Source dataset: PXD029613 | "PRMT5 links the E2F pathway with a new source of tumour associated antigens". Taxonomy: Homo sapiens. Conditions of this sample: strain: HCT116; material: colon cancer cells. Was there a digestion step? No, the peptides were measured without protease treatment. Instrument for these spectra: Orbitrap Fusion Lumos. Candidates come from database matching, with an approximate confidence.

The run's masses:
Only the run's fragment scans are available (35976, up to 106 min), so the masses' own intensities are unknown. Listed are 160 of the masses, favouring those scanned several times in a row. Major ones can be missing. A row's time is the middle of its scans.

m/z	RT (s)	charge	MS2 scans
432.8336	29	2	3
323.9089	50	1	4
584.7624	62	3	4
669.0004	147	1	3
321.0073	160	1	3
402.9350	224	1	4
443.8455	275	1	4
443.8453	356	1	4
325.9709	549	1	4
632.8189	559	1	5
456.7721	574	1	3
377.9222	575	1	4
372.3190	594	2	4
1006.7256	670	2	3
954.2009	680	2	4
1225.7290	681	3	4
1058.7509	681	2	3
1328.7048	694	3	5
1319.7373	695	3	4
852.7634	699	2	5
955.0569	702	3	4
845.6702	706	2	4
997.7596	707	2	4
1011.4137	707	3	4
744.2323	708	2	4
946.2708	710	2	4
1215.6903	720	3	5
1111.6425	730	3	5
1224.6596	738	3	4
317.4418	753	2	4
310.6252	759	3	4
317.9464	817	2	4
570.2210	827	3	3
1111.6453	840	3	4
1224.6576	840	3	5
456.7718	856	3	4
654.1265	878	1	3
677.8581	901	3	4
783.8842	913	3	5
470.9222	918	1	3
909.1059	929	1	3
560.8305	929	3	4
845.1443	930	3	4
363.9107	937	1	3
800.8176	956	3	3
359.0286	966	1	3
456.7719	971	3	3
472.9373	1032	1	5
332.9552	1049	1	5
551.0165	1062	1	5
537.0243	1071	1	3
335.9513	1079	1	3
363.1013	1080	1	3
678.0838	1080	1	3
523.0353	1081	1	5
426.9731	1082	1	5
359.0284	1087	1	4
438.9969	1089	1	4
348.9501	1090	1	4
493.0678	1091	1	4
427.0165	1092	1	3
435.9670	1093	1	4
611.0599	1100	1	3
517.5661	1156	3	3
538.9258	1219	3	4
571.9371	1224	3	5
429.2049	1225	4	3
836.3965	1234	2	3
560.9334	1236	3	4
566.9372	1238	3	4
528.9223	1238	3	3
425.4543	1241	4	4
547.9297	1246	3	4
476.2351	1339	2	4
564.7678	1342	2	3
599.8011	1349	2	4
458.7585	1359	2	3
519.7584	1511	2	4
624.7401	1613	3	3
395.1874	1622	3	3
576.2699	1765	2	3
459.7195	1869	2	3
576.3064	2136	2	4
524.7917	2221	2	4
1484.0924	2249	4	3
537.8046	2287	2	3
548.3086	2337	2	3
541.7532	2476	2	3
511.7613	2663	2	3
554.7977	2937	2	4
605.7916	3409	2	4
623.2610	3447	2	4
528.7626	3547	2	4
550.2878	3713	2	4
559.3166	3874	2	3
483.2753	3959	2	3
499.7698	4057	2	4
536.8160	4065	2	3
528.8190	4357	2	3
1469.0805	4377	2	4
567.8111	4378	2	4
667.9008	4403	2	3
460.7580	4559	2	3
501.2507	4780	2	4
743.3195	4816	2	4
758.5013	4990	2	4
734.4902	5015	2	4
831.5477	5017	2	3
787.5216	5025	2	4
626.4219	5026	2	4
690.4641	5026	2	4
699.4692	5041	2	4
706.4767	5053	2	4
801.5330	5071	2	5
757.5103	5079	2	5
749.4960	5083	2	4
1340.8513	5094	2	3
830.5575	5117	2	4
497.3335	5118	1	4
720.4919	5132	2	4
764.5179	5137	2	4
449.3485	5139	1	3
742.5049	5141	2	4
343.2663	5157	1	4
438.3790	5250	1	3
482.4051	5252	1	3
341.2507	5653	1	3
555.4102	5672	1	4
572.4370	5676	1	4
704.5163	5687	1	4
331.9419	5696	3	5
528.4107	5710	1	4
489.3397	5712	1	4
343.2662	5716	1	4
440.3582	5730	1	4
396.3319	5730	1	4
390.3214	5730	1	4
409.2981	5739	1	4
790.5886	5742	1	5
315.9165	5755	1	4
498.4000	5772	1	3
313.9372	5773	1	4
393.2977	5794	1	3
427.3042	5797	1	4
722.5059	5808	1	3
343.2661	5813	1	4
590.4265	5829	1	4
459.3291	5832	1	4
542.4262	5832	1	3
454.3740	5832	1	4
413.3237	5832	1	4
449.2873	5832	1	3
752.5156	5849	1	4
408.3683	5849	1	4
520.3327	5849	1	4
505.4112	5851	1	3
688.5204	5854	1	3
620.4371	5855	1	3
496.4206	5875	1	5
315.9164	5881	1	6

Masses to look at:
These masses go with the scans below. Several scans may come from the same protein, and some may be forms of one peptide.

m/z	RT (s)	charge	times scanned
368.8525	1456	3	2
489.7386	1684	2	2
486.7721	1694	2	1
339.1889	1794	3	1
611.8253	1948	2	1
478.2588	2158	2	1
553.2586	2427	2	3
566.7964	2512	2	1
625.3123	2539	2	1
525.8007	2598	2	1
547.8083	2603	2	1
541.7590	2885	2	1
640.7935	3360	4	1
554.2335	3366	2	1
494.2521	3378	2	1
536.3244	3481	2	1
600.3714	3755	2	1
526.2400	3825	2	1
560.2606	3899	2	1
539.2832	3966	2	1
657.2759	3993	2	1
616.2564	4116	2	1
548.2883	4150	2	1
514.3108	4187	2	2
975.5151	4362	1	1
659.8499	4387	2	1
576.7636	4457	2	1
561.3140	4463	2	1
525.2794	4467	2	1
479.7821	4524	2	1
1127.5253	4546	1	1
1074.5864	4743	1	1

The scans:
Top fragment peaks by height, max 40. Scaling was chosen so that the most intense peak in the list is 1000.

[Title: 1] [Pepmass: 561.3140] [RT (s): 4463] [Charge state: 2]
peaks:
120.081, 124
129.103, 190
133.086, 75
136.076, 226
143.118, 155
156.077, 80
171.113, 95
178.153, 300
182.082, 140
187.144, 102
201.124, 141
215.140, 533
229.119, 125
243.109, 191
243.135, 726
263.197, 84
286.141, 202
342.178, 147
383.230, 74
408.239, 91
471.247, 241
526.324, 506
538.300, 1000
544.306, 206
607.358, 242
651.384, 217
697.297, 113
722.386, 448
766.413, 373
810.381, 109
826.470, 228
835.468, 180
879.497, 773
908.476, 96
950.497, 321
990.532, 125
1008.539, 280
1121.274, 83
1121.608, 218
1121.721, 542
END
Identified fragments: 156.077 -> y1, 243.109 -> y2, 342.178 -> y3, 538.300 -> y5, 651.384 -> y6, 766.413 -> y7, 879.497 -> y8, 1008.539 -> y9, 243.135 -> b2, 471.247 -> b4, 990.532 -> y9-H2O, 215.140 -> a2, 201.124 -> internal-ID-CO, 229.119 -> internal-ID, 383.230 -> internal-PVVS
Sequences that fit:
1. IEIDIPVVSH (0.99)
From: Claudin-12 (CLDN12, P56749)

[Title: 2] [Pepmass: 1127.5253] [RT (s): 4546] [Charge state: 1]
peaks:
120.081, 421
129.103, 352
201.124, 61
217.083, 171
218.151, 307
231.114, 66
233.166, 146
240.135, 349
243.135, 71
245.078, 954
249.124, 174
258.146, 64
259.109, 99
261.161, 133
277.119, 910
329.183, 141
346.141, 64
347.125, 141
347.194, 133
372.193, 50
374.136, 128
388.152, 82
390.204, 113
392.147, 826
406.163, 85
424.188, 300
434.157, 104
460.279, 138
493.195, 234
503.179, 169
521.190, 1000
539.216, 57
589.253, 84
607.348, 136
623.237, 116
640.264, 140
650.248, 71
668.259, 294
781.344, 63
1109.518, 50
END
Identified fragments: 218.151 -> y2, 347.194 -> y3, 460.279 -> y4, 607.348 -> y5, 245.078 -> b2, 392.147 -> b3, 521.190 -> b4, 668.259 -> b5, 781.344 -> b6, 329.183 -> y3-H2O, 503.179 -> b4-H2O, 650.248 -> b5-H2O, 217.083 -> a2, 493.195 -> a4, 640.264 -> a5, 1109.518 -> precursor-H2O, 233.166 -> internal-FL-CO, 240.135 -> internal-EK-H2O, 243.135 -> internal-LE, 249.124 -> internal-EF-CO, 258.146 -> internal-EK, 259.109 -> internal-EF-H2O, 261.161 -> internal-FL, 277.119 -> internal-EF, 372.193 -> internal-EFL-H2O, 388.152 -> internal-EFE-H2O, 390.204 -> internal-EFL, 406.163 -> internal-EFE, 424.188 -> internal-FEF, 120.081 -> immonium F
Sequences that fit:
1. DEFEFLEKA (0.99)
From: E3 ubiquitin/ISG15 ligase TRIM25 (TRIM25, Q14258)

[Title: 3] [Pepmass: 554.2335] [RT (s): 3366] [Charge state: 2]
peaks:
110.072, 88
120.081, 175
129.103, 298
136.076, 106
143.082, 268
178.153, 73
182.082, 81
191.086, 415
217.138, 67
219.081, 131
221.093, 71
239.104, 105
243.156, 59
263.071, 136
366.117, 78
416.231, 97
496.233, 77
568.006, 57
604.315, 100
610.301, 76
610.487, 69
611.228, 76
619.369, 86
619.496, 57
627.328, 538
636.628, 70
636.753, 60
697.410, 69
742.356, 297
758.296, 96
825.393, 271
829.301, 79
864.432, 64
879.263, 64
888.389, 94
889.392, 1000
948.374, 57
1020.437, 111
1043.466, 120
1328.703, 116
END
Identified fragments: 416.231 -> y3, 627.328 -> y5, 742.356 -> y6, 889.392 -> y7, 1020.437 -> y8, 219.081 -> b2, 366.117 -> b3, 829.301 -> b7, 610.301 -> y5-NH3, 825.393 -> y7-CH4SO, 191.086 -> a2, 263.071 -> internal-M(ox)D, 496.233 -> internal-PNHF, 110.072 -> immonium H, 120.081 -> immonium F
Sequences that fit:
1. SMM(ox)DPNHFL (0.99)
From: E3 ubiquitin-protein ligase UBR2 (UBR2, Q8IWV8)

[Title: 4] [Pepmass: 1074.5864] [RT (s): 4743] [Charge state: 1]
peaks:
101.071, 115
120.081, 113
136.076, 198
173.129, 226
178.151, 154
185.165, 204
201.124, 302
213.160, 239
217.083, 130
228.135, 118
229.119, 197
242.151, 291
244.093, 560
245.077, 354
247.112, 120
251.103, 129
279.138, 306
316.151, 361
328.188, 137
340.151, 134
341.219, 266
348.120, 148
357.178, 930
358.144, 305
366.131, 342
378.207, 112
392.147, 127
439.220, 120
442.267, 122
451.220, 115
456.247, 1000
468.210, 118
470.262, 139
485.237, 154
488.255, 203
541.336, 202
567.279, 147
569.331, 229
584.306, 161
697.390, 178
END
Identified fragments: 279.138 -> y2, 378.207 -> y3, 213.160 -> b2, 341.219 -> b3, 456.247 -> b4, 569.331 -> b5, 697.390 -> b6, 442.267 -> y4-CH4SO, 488.255 -> y4-H2O, 439.220 -> b4-NH3, 185.165 -> a2, 541.336 -> a5, 357.178 -> internal-LQD, 470.262 -> internal-LQDI, 485.237 -> internal-QDIQ, 101.071 -> immonium Q
Sequences that fit:
1. VLQDIQVM(ox)L (0.99)
From: DNA replication licensing factor MCM5 (MCM5, P33992)

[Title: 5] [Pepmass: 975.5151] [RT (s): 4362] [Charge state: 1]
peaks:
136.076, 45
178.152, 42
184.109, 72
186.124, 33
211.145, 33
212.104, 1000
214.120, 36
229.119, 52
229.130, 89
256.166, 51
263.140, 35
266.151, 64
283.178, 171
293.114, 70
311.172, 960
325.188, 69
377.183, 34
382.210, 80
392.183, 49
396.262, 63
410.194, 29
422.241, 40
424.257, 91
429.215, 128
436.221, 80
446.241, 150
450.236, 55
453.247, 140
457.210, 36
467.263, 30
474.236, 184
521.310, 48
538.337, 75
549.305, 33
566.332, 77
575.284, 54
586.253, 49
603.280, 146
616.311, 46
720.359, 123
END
Identified fragments: 410.194 -> y3, 720.359 -> y6, 256.166 -> b3, 467.263 -> b5, 566.332 -> b6, 229.119 -> y2-H2O, 392.183 -> y3-H2O, 450.236 -> b5-NH3, 549.305 -> b6-NH3, 538.337 -> a6, 136.076 -> immonium Y
Sequences that fit:
1. AALPNVYEV (0.90)
From: DNA replication licensing factor MCM5 (MCM5, P33992)

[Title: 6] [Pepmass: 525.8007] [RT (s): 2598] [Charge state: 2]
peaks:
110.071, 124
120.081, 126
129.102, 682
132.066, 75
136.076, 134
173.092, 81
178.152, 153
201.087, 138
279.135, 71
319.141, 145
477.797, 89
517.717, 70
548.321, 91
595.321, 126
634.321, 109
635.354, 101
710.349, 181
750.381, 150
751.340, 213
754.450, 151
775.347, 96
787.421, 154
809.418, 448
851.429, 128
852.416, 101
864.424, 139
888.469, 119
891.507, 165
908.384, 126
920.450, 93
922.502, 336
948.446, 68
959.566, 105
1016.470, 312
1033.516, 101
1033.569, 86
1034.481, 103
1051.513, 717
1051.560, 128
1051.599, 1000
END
Identified fragments: 595.321 -> y5, 710.349 -> y6, 809.418 -> y7, 922.502 -> y8, 136.076 -> immonium Y
Sequences that fit:
1. KLVDYARSV (0.99)
From: 45 kDa calcium-binding protein (SDF4, Q9BRK5)

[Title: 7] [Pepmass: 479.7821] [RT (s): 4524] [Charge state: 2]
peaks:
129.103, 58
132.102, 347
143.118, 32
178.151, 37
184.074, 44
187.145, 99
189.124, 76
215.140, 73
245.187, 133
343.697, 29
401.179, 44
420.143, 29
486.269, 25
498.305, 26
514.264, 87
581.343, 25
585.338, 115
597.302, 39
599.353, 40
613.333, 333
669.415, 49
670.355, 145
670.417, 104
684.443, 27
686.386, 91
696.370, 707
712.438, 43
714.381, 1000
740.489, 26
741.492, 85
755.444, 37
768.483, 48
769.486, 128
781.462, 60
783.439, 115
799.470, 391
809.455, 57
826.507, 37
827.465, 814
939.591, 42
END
Identified fragments: 132.102 -> y1, 245.187 -> y2, 401.179 -> b3, 514.264 -> b4, 613.333 -> b5, 714.381 -> b6, 827.465 -> b7, 826.507 -> y7-NH3, 696.370 -> b6-H2O, 809.455 -> b7-H2O, 486.269 -> a4, 585.338 -> a5, 686.386 -> a6, 799.470 -> a7, 187.145 -> internal-TL-CO, 215.140 -> internal-TL, 498.305 -> internal-ERLV
Sequences that fit:
1. DERLVTLL (0.98)
From: Cytokine receptor-like factor 3 (CRLF3, Q8IUI8)

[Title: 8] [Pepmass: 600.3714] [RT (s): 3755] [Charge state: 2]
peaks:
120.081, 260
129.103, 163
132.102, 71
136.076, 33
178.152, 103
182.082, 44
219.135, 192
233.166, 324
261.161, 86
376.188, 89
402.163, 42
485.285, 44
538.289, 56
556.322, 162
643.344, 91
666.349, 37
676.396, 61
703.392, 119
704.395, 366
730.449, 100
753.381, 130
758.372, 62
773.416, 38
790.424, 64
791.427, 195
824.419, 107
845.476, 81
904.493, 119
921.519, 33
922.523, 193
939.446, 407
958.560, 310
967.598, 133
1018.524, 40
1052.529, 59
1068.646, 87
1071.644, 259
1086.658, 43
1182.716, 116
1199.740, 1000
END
Identified fragments: 132.102 -> y1, 730.449 -> y6, 845.476 -> y7, 958.560 -> y8, 1071.644 -> y9, 967.598 -> b8, 1068.646 -> b9, 1199.740 -> precursor
Sequences that fit:
1. KLLDERLVTL (0.99)
From: Cytokine receptor-like factor 3 (CRLF3, Q8IUI8)
Probably mixed in: FLDASGAKLDY (2+, m/z 600.30): 182.082 -> y1, 261.161 -> b2, 376.188 -> b3, 538.289 -> y4, 666.349 -> y6, 753.381 -> y7, 824.419 -> y8, 939.446 -> y9, 1018.524 -> b10, 1052.529 -> y10

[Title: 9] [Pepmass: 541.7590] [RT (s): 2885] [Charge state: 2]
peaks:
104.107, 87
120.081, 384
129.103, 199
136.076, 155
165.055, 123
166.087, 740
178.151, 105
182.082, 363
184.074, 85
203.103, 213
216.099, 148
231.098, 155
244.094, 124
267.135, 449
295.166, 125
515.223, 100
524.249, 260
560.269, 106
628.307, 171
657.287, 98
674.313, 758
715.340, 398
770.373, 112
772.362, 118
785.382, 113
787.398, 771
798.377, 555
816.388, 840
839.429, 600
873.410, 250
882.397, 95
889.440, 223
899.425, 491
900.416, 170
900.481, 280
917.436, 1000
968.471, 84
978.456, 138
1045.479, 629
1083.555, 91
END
Identified fragments: 166.087 -> y1, 267.135 -> y2, 839.429 -> y7, 968.471 -> y8, 244.094 -> b2, 515.223 -> b4, 628.307 -> b5, 715.340 -> b6, 816.388 -> b7, 917.436 -> b8, 798.377 -> b7-H2O, 899.425 -> b8-H2O, 900.416 -> b8-NH3, 216.099 -> a2, 889.440 -> a8, 203.103 -> internal-TT, 120.081 -> immonium F
Sequences that fit:
1. NEDRISTTF (0.99)
From: Serine/threonine-protein kinase PLK2 (PLK2, Q9NYY3)

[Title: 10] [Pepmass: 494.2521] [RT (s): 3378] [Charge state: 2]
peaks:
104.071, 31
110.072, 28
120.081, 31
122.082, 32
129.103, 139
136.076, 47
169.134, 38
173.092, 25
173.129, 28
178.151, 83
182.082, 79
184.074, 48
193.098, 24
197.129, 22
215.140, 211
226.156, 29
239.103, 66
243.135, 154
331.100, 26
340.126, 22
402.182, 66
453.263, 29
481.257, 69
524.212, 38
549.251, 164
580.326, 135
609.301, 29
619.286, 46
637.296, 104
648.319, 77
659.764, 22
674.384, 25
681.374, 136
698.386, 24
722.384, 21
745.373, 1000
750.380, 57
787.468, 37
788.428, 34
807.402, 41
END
Identified fragments: 402.182 -> y3, 549.251 -> y4, 648.319 -> y5, 745.373 -> y6, 243.135 -> b2, 681.374 -> y6-CH4SO, 215.140 -> a2, 169.134 -> internal-PV-CO, 197.129 -> internal-PV, 481.257 -> internal-PVFH, 580.326 -> internal-PVFHV, 110.072 -> immonium H, 120.081 -> immonium F
Sequences that fit:
1. IEPVFHVM(ox) (0.98)
From: BOS complex subunit NOMO1 (NOMO1, Q15155) (or a close relative)

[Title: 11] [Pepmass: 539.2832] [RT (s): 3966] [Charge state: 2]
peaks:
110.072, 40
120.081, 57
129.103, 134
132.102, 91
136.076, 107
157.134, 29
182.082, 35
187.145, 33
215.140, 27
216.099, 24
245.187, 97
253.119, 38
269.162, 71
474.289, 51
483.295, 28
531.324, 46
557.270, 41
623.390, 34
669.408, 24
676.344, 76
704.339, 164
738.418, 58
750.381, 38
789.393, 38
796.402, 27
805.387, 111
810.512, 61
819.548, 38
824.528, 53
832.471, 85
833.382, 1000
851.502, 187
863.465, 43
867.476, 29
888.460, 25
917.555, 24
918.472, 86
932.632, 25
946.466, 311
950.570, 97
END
Identified fragments: 132.102 -> y1, 245.187 -> y2, 557.270 -> b5, 704.339 -> b6, 833.382 -> b7, 946.466 -> b8, 676.344 -> a6, 805.387 -> a7, 918.472 -> a8, 120.081 -> immonium F
Sequences that fit:
1. AEREAFELL (0.99)
From: Lysine-specific demethylase 5C (KDM5C, P41229) (or a close relative)
Probably mixed in: KVLDILQHI (2+, m/z 539.83): 269.162 -> y2, 623.390 -> y5, 738.418 -> y6, 810.512 -> b7, 851.502 -> y7, 950.570 -> y8

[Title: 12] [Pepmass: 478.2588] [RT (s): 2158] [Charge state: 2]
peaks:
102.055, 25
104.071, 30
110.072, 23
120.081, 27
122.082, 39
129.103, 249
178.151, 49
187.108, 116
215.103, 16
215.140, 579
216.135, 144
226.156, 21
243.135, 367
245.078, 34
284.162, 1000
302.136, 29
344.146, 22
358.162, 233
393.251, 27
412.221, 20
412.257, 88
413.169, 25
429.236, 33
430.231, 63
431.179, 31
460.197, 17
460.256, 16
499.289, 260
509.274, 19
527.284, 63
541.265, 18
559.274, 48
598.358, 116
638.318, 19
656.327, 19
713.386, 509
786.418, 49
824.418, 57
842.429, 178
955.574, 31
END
Identified fragments: 187.108 -> y2, 284.162 -> y3, 412.257 -> y4, 499.289 -> y5, 598.358 -> y6, 713.386 -> y7, 842.429 -> y8, 243.135 -> b2, 358.162 -> b3, 824.418 -> y8-H2O, 215.140 -> a2, 215.103 -> internal-DV, 216.135 -> internal-SK, 226.156 -> internal-KP, 245.078 -> internal-ED, 302.136 -> internal-DVS, 344.146 -> internal-EDV, 430.231 -> internal-DVSK, 431.179 -> internal-EDVS, 102.055 -> immonium E
Sequences that fit:
1. LEDVSKPPA (0.99)
From: Trinucleotide repeat-containing gene 18 protein (TNRC18, O15417)

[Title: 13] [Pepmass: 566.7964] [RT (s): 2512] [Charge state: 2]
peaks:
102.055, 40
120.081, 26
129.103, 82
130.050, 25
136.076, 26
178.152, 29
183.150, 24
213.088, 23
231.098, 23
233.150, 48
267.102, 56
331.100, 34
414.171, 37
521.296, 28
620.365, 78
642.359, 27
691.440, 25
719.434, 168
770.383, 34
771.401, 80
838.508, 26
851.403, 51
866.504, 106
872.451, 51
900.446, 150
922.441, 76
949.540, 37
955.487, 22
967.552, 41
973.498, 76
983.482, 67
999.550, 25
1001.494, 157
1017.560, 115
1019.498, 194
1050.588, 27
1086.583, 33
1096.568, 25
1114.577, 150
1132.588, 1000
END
Identified fragments: 233.150 -> y2, 1017.560 -> y8, 642.359 -> b5, 771.401 -> b6, 900.446 -> b7, 1001.494 -> b8, 999.550 -> y8-H2O, 983.482 -> b8-H2O, 872.451 -> a7, 973.498 -> a8, 1132.588 -> precursor, 102.055 -> immonium E
Sequences that fit:
1. DERKIEETL (0.99)
From: Protein FAM135A (FAM135A, Q9P2D6)

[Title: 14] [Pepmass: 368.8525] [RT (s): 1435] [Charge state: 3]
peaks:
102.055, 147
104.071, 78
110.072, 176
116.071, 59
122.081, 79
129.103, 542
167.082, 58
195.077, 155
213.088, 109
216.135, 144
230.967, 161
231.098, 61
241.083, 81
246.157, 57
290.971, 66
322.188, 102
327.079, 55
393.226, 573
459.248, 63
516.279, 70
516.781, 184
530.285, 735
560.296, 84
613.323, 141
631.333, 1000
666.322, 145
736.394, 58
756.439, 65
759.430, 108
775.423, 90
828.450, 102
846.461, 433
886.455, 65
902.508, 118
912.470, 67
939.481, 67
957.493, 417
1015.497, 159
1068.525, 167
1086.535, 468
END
Identified fragments: 246.157 -> y2, 393.226 -> y3, 530.285 -> y4, 631.333 -> y5, 759.430 -> y6, 846.461 -> y7, 1015.497 -> b8, 613.323 -> y5-H2O, 828.450 -> y7-H2O, 957.493 -> y8-H2O, 241.083 -> b2-H2O, 102.055 -> a1, 231.098 -> a2, 216.135 -> internal-SK, 110.072 -> immonium H
Sequences that fit:
1. EESKTHFRA (0.99)
From: 45 kDa calcium-binding protein (SDF4, Q9BRK5)

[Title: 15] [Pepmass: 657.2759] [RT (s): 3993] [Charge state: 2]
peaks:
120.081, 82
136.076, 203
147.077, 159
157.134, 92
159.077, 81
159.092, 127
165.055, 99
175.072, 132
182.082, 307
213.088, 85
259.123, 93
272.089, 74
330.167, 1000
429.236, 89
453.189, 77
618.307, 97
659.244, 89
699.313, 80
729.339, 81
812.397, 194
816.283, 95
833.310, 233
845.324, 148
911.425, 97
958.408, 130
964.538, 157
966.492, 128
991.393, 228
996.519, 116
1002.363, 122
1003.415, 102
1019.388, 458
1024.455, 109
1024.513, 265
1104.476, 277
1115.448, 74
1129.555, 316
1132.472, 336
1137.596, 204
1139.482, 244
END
Identified fragments: 182.082 -> y1, 618.307 -> y4, 1024.455 -> y7, 1139.482 -> y8, 175.072 -> b2, 833.310 -> b7, 1019.388 -> b8, 1132.472 -> b9, 729.339 -> y5-H2O, 272.089 -> b3-H2O, 816.283 -> b7-NH3, 1002.363 -> b8-NH3, 1115.448 -> b9-NH3, 147.077 -> a2, 991.393 -> a8, 1104.476 -> a9, 453.189 -> internal-EHW, 136.076 -> immonium Y, 159.092 -> immonium W
Sequences that fit:
1. SSDNYEHWLY (0.99)
From: Scm-like with four MBT domains protein 1 (SFMBT1, Q9UHJ3)
Probably mixed in: ALYEDRYLLGT (2+, m/z 657.34): 911.425 -> b7, 966.492 -> y8, 1024.513 -> b8, 1129.555 -> y9, 1137.596 -> b9

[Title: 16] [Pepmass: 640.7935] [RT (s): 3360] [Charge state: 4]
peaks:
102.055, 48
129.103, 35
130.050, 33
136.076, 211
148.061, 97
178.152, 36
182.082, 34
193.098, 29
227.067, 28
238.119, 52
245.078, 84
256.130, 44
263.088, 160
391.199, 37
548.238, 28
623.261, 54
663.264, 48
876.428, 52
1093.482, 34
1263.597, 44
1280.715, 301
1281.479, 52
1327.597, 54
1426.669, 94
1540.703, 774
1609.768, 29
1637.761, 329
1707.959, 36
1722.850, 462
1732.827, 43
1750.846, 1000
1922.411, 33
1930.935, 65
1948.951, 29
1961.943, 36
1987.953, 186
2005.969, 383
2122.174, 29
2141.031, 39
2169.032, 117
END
Identified fragments: 148.061 -> y1, 263.088 -> y2, 1093.482 -> b10, 1327.597 -> b12, 1426.669 -> b13, 1540.703 -> b14, 1637.761 -> b15, 1750.846 -> b16, 1948.951 -> b18, 2005.969 -> b19, 2169.032 -> b20, 130.050 -> y1-H2O, 245.078 -> y2-H2O, 1732.827 -> b16-H2O, 1930.935 -> b18-H2O, 1987.953 -> b19-H2O, 1609.768 -> a15, 1722.850 -> a16, 2141.031 -> a20, 238.119 -> internal-PTG-H2O, 256.130 -> internal-PTG, 548.238 -> internal-PTGYE, 663.264 -> internal-PTGYED, 102.055 -> immonium E, 136.076 -> immonium Y
Sequences that fit:
1. GDGNHTLFHNPHVNPLPTGYEDE (0.99)
From: Cytochrome c oxidase subunit 6A1, mitochondrial (COX6A1, P12074)

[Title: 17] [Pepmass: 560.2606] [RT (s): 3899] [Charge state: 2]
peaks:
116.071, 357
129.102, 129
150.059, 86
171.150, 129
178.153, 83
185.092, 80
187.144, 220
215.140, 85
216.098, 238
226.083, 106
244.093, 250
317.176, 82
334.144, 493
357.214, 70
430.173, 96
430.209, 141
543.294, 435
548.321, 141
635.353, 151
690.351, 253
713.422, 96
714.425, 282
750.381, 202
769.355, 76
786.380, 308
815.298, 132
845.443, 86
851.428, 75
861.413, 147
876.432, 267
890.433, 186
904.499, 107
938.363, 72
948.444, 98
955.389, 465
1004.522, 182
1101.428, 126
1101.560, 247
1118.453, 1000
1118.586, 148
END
Identified fragments: 150.059 -> y1, 334.144 -> y3, 690.351 -> y6, 876.432 -> y7, 244.093 -> b2, 430.173 -> b3, 786.380 -> b6, 430.209 -> y7-NH3++, 226.083 -> b2-H2O, 769.355 -> b6-NH3, 216.098 -> a2, 357.214 -> internal-DKI, 543.294 -> internal-WDKI
Sequences that fit:
1. NEWDKIPSM (0.99)
From: Kelch-like protein 21 (KLHL21, Q9UJP4)

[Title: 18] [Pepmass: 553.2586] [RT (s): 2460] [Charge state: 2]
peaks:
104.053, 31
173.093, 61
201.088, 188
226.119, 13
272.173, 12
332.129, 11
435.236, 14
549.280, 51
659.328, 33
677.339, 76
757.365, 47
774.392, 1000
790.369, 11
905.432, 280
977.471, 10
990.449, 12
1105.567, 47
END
Identified fragments: 272.173 -> y2, 435.236 -> y3, 549.280 -> y4, 677.339 -> y5, 774.392 -> y6, 905.432 -> y7, 201.088 -> b2, 332.129 -> b3, 990.449 -> b8, 757.365 -> y6-NH3, 173.093 -> a2, 226.119 -> internal-PQ, 659.328 -> internal-PQNYR, 104.053 -> immonium M
Sequences that fit:
1. AEMPQNYRP (0.99)
From: E3 ubiquitin/ISG15 ligase TRIM25 (TRIM25, Q14258)

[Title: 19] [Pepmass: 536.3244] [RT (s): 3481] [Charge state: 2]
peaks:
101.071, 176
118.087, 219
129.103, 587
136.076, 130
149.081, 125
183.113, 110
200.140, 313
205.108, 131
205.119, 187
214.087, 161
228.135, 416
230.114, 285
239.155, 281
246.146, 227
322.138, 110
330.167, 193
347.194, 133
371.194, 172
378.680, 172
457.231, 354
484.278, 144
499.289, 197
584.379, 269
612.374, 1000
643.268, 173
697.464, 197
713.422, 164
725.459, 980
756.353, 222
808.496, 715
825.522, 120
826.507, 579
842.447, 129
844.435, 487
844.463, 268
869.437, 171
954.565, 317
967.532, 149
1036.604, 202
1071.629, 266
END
Identified fragments: 118.087 -> y1, 246.146 -> y2, 347.194 -> y3, 499.289 -> b4, 612.374 -> b5, 725.459 -> b6, 826.507 -> b7, 954.565 -> b8, 228.135 -> y2-H2O, 330.167 -> y3-NH3, 808.496 -> b7-H2O, 584.379 -> a5, 697.464 -> a6, 230.114 -> internal-TQ, 371.194 -> internal-IQE, 484.278 -> internal-IQEI, 101.071 -> immonium Q
Sequences that fit:
1. KIQEILTQV (0.90)

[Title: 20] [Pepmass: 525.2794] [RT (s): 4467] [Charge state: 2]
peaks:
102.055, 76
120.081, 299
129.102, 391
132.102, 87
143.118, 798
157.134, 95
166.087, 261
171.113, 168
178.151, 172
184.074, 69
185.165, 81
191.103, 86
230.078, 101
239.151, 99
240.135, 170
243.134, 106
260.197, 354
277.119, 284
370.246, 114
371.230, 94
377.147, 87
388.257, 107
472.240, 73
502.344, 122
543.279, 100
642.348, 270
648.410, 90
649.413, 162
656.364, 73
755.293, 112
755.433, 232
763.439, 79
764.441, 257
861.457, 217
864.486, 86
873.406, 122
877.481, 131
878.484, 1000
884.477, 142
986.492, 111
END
Identified fragments: 166.087 -> y1, 472.240 -> b4, 543.279 -> b5, 642.348 -> b6, 755.433 -> b7, 884.477 -> b8, 277.119 -> y2-H2O, 102.055 -> immonium E, 120.081 -> immonium F
Sequences that fit:
1. DEKVAVLEF (0.99)
From: RAB11-binding protein RELCH (RELCH, Q9P260)
Probably mixed in: GLNDFIQKI (2+, m/z 524.30): 132.102 -> y1, 171.113 -> b2, 260.197 -> y2, 388.257 -> y3, 648.410 -> y5, 763.439 -> y6, 877.481 -> y7

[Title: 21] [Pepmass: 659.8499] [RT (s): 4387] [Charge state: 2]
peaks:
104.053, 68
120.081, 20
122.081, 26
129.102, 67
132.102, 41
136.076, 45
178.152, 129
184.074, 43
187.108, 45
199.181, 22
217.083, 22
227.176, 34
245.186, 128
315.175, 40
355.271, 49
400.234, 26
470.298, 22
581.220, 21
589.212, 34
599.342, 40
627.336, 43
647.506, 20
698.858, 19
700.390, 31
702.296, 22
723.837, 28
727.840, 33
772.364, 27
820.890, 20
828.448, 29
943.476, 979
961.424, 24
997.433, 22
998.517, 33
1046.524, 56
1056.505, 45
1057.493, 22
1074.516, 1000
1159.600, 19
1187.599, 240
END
Identified fragments: 132.102 -> y1, 245.186 -> y2, 355.271 -> b3, 470.298 -> b4, 599.342 -> b5, 700.390 -> b6, 828.448 -> b7, 943.476 -> b8, 1074.516 -> b9, 1187.599 -> b10, 227.176 -> y2-H2O, 1056.505 -> b9-H2O, 1057.493 -> b9-NH3, 1046.524 -> a9, 1159.600 -> a10, 104.053 -> immonium M
Sequences that fit:
1. KLIDETQDMLL (0.99)
From: E3 ubiquitin-protein ligase UBR4 (UBR4, Q5T4S7)

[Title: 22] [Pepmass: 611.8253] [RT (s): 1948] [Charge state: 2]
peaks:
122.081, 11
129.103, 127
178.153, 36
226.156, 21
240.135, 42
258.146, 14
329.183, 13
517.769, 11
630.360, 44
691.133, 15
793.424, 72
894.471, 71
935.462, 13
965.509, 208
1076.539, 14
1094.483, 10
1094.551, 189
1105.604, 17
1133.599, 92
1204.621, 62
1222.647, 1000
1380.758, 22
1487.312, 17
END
Identified fragments: 630.360 -> y6, 793.424 -> y7, 894.471 -> y8, 965.509 -> y9, 1094.551 -> y10, 258.146 -> b2, 329.183 -> b3, 935.462 -> b8, 517.769 -> b9++, 1133.599 -> b10, 1076.539 -> y10-H2O, 240.135 -> b2-H2O, 1105.604 -> a10, 1222.647 -> precursor
Sequences that fit:
1. KEATYGERVVA (0.99)
From: Ribonucleoside-diphosphate reductase subunit M2 (RRM2, P31350)

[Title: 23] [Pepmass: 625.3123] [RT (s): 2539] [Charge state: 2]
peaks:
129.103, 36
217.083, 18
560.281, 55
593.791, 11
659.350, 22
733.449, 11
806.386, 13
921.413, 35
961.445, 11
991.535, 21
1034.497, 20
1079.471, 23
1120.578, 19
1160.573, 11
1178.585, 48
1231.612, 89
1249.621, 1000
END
Identified fragments: 733.449 -> y6, 991.535 -> y8, 1120.578 -> y9, 1160.573 -> b9, 1249.621 -> precursor
Sequences that fit:
1. EEEEFRRLAA (0.90)
From: DNA replication licensing factor MCM5 (MCM5, P33992)
Probably mixed in: SELDM(ox)VGAGREA (2+, m/z 625.79): 217.083 -> b2, 560.281 -> y6, 659.350 -> y7, 806.386 -> y8, 921.413 -> y9, 1034.497 -> y10

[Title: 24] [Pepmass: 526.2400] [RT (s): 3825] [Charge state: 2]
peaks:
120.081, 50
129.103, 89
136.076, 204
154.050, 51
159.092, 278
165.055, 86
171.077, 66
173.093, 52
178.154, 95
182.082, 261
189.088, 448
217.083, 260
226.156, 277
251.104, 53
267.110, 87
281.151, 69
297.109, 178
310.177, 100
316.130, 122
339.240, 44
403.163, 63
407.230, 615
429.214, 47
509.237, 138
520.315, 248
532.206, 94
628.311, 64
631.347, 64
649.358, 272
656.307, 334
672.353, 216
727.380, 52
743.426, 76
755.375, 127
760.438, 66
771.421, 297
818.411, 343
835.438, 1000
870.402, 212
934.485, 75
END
Identified fragments: 182.082 -> y1, 297.109 -> y2, 267.110 -> b2, 509.237 -> b4, 656.307 -> b5, 755.375 -> b6, 870.402 -> b7, 628.311 -> a5, 727.380 -> a6, 120.081 -> immonium F, 136.076 -> immonium Y
Sequences that fit:
1. HELEFVDY (0.99)
From: Rap guanine nucleotide exchange factor-like 1 (RAPGEFL1, Q9UHV5)
Probably mixed in: SEWELPKY (2+, m/z 526.26): 217.083 -> b2, 310.177 -> y2, 403.163 -> b3, 407.230 -> y3, 520.315 -> y4, 532.206 -> b4, 649.358 -> y5, 835.438 -> y6

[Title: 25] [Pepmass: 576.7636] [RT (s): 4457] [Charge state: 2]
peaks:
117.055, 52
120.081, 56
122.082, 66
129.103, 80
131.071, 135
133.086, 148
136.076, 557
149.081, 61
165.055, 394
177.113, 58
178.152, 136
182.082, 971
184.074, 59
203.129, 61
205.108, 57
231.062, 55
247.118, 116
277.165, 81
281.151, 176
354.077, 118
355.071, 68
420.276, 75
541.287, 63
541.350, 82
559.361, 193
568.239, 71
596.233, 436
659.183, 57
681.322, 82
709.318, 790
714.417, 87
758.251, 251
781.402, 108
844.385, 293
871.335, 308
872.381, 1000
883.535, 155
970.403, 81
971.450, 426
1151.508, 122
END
Identified fragments: 182.082 -> y1, 281.151 -> y2, 231.062 -> b2, 596.233 -> b5, 709.318 -> b6, 872.381 -> b7, 971.450 -> b8, 568.239 -> a5, 681.322 -> a6, 844.385 -> a7, 136.076 -> immonium Y
Sequences that fit:
1. DDDIHIYVY (0.99)
From: Spindlin-4 (SPIN4, Q56A73)

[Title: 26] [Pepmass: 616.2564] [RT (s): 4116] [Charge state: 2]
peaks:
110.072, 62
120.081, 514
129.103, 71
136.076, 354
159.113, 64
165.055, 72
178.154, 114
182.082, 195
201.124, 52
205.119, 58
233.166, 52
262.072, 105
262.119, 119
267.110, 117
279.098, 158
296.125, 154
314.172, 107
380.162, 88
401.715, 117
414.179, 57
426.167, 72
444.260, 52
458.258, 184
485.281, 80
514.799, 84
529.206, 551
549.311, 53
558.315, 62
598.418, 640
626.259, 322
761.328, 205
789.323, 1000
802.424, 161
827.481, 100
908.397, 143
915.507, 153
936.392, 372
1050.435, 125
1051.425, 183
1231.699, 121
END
Identified fragments: 182.082 -> y1, 296.125 -> y2, 267.110 -> b2, 414.179 -> b3, 529.206 -> b4, 626.259 -> b5, 789.323 -> b6, 936.392 -> b7, 1050.435 -> b8, 279.098 -> y2-NH3, 426.167 -> y3-NH3, 761.328 -> a6, 908.397 -> a7, 262.119 -> internal-FN, 110.072 -> immonium H, 120.081 -> immonium F, 136.076 -> immonium Y
Sequences that fit:
1. HEFDPYFNY (0.99)
From: Dolichyl-diphosphooligosaccharide--protein glycosyltransferase subunit STT3A (STT3A, P46977)

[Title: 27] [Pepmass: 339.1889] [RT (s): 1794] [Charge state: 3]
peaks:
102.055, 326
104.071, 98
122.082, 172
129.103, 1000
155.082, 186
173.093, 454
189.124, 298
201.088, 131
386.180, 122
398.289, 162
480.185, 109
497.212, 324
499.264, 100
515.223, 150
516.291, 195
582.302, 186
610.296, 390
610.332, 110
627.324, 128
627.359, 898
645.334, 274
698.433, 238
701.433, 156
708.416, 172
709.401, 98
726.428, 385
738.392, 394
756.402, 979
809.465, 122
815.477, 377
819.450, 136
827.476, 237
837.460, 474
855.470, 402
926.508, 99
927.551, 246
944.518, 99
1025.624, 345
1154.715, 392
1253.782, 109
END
Identified fragments: 189.124 -> y2, 701.433 -> y6, 815.477 -> y7, 944.518 -> y8, 201.088 -> b2, 926.508 -> b8, 173.093 -> a2, 102.055 -> immonium E
Sequences that fit:
1. AENDRLKVA (0.90)
From: Neuron navigator 1 (NAV1, Q8NEY1)

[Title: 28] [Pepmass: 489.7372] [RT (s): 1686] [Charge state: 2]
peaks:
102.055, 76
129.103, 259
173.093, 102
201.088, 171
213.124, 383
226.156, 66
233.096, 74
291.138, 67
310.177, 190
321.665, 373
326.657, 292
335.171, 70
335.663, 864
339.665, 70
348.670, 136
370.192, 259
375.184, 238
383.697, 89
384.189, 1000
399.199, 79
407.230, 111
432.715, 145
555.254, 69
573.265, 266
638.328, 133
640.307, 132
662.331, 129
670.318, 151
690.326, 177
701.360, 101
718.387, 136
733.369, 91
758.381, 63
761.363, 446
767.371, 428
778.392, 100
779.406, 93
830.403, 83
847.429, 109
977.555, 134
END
Identified fragments: 718.387 -> y7, 847.429 -> y8, 690.326 -> b6, 761.363 -> b7, 201.088 -> y2-NH3, 701.360 -> y7-NH3, 830.403 -> y8-NH3, 233.096 -> a2, 662.331 -> a6, 733.369 -> a7, 102.055 -> immonium E
Sequences that fit:
1. MESRSVAQA (0.99)
From: Zinc finger protein 283 (ZNF283, Q8N7M2)

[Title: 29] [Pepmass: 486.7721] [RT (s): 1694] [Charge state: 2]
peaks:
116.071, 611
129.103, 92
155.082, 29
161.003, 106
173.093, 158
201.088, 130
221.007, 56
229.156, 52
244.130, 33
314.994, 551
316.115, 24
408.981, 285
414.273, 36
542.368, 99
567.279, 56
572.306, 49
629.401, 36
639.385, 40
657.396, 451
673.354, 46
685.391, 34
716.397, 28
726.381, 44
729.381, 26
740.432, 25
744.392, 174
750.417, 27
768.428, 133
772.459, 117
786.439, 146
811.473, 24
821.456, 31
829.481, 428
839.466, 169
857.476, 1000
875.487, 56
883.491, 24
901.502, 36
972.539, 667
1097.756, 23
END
Identified fragments: 116.071 -> y1, 229.156 -> y2, 772.459 -> y7, 901.502 -> y8, 201.088 -> b2, 316.115 -> b3, 572.306 -> b5, 673.354 -> b6, 744.392 -> b7, 857.476 -> b8, 883.491 -> y8-H2O, 726.381 -> b7-H2O, 839.466 -> b8-H2O, 173.093 -> a2, 716.397 -> a7, 829.481 -> a8, 972.539 -> precursor, 244.130 -> internal-DK, 414.273 -> internal-KTAL
Sequences that fit:
1. AEDKKTALP (0.99)
From: Coiled-coil domain-containing protein 93 (CCDC93, Q567U6)

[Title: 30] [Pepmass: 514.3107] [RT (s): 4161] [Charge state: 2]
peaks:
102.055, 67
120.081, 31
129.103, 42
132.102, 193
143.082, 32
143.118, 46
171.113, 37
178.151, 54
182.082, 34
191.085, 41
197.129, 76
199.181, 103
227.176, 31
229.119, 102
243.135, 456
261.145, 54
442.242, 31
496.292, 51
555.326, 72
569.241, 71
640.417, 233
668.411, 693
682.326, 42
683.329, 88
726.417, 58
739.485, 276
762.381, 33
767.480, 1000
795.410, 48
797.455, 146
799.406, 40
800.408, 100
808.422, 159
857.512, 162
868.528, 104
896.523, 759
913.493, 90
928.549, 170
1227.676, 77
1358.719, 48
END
Identified fragments: 132.102 -> y1, 261.145 -> y2, 857.512 -> y7, 928.549 -> y8, 171.113 -> b2, 442.242 -> b4, 555.326 -> b5, 668.411 -> b6, 767.480 -> b7, 896.523 -> b8, 243.135 -> y2-H2O, 143.118 -> a2, 640.417 -> a6, 739.485 -> a7, 868.528 -> a8, 199.181 -> internal-LL-CO, 227.176 -> internal-LL, 229.119 -> internal-VE, 102.055 -> immonium E
Sequences that fit:
1. VADRLLVEL (0.99)
From: Ribonucleoside-diphosphate reductase subunit M2 B (RRM2B, Q7LG56)

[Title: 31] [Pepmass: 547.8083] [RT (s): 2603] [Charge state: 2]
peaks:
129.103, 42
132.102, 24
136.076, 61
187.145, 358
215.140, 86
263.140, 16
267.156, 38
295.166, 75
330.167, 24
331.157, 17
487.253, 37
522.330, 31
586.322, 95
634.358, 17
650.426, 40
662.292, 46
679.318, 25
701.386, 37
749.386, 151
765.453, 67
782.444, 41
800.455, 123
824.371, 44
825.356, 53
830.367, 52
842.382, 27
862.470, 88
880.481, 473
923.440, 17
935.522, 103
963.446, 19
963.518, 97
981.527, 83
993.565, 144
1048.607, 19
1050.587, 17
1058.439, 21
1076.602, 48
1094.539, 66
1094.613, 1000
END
Identified fragments: 132.102 -> y1, 295.166 -> y2, 522.330 -> y4, 650.426 -> y5, 765.453 -> y6, 880.481 -> y7, 993.565 -> y8, 215.140 -> b2, 330.167 -> b3, 701.386 -> b6, 800.455 -> b7, 963.518 -> b8, 862.470 -> y7-H2O, 782.444 -> b7-H2O, 187.145 -> a2, 935.522 -> a8, 1094.613 -> precursor, 263.140 -> internal-VY, 487.253 -> internal-DDKK, 136.076 -> immonium Y
Sequences that fit:
1. TLDDKKVYL (0.99)
From: Coiled-coil domain-containing protein 93 (CCDC93, Q567U6)

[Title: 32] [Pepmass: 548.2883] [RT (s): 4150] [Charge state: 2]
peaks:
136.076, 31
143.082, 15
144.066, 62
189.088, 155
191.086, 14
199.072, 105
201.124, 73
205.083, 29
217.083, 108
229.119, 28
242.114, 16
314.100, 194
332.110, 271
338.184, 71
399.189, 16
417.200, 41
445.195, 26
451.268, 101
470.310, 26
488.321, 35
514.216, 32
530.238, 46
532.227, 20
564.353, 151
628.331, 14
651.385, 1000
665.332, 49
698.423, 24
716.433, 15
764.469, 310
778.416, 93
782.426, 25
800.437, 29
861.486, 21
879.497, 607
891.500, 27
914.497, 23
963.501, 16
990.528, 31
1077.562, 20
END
Identified fragments: 338.184 -> y2, 451.268 -> y3, 564.353 -> y4, 651.385 -> y5, 764.469 -> y6, 879.497 -> y7, 217.083 -> b2, 332.110 -> b3, 445.195 -> b4, 532.227 -> b5, 914.497 -> b8, 861.486 -> y7-H2O, 199.072 -> b2-H2O, 314.100 -> b3-H2O, 514.216 -> b5-H2O, 189.088 -> a2, 417.200 -> a4, 201.124 -> internal-IS, 229.119 -> internal-DI, 470.310 -> internal-SLIR, 136.076 -> immonium Y
Sequences that fit:
1. DTDISLIRY (0.99)
From: Negative elongation factor C/D (NELFCD, Q8IXH7)

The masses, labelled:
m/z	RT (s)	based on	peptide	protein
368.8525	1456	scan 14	EESKTHFRA	SDF4
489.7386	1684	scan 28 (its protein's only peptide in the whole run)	MESRSVAQA	ZNF283 (rests on one peptide)
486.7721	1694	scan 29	AEDKKTALP	CCDC93
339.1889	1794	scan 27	AENDRLKVA	NAV1
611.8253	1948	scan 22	KEATYGERVVA	RRM2
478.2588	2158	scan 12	LEDVSKPPA	TNRC18
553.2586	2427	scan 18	AEMPQNYRP	TRIM25
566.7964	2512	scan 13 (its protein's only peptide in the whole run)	DERKIEETL	FAM135A (rests on one peptide)
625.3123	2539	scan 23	EEEEFRRLAA	MCM5
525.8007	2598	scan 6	KLVDYARSV	SDF4
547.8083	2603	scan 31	TLDDKKVYL	CCDC93
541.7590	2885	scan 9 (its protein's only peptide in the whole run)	NEDRISTTF	PLK2 (rests on one peptide)
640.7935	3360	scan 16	GDGNHTLFHNPHVNPLPTGYEDE	COX6A1
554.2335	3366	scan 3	SMM(ox)DPNHFL	UBR2
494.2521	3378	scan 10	IEPVFHVM(ox)	NOMO1 (or a close relative)
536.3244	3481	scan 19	KIQEILTQV	-
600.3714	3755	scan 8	KLLDERLVTL	CRLF3
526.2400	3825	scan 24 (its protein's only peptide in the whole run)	HELEFVDY	RAPGEFL1 (rests on one peptide)
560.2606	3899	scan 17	NEWDKIPSM	KLHL21
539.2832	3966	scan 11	AEREAFELL	KDM5C (or a close relative)
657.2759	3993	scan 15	SSDNYEHWLY	SFMBT1
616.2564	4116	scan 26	HEFDPYFNY	STT3A
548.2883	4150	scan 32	DTDISLIRY	NELFCD
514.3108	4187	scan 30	VADRLLVEL	RRM2B
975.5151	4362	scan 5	AALPNVYEV	MCM5
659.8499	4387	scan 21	KLIDETQDMLL	UBR4
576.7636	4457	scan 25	DDDIHIYVY	SPIN4
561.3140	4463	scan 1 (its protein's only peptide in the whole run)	IEIDIPVVSH	CLDN12 (rests on one peptide)
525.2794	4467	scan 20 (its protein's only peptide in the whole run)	DEKVAVLEF	RELCH (rests on one peptide)
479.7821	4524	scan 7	DERLVTLL	CRLF3
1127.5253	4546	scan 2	DEFEFLEKA	TRIM25
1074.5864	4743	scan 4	VLQDIQVM(ox)L	MCM5

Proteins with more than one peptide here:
- Scans 2 and 18: 2 peptides of E3 ubiquitin/ISG15 ligase TRIM25 (TRIM25, Q14258). These scans cover residues 303-311 and 482-490 of its 630 residues.
- Scans 4, 5 and 23: 3 peptides of DNA replication licensing factor MCM5 (MCM5, P33992). These scans cover residues 120-128 and 318-334 of its 734 residues.
- Scans 6 and 14: 2 peptides of 45 kDa calcium-binding protein (SDF4, Q9BRK5). These scans cover residues 140-148 and 350-358 of its 362 residues.
- Scans 7 and 8: 2 peptides of Cytokine receptor-like factor 3 (CRLF3, Q8IUI8). These scans cover residues 68-78 of its 442 residues.
- Scans 29 and 31: 2 peptides of Coiled-coil domain-containing protein 93 (CCDC93, Q567U6). These scans cover residues 220-228 and 524-532 of its 631 residues.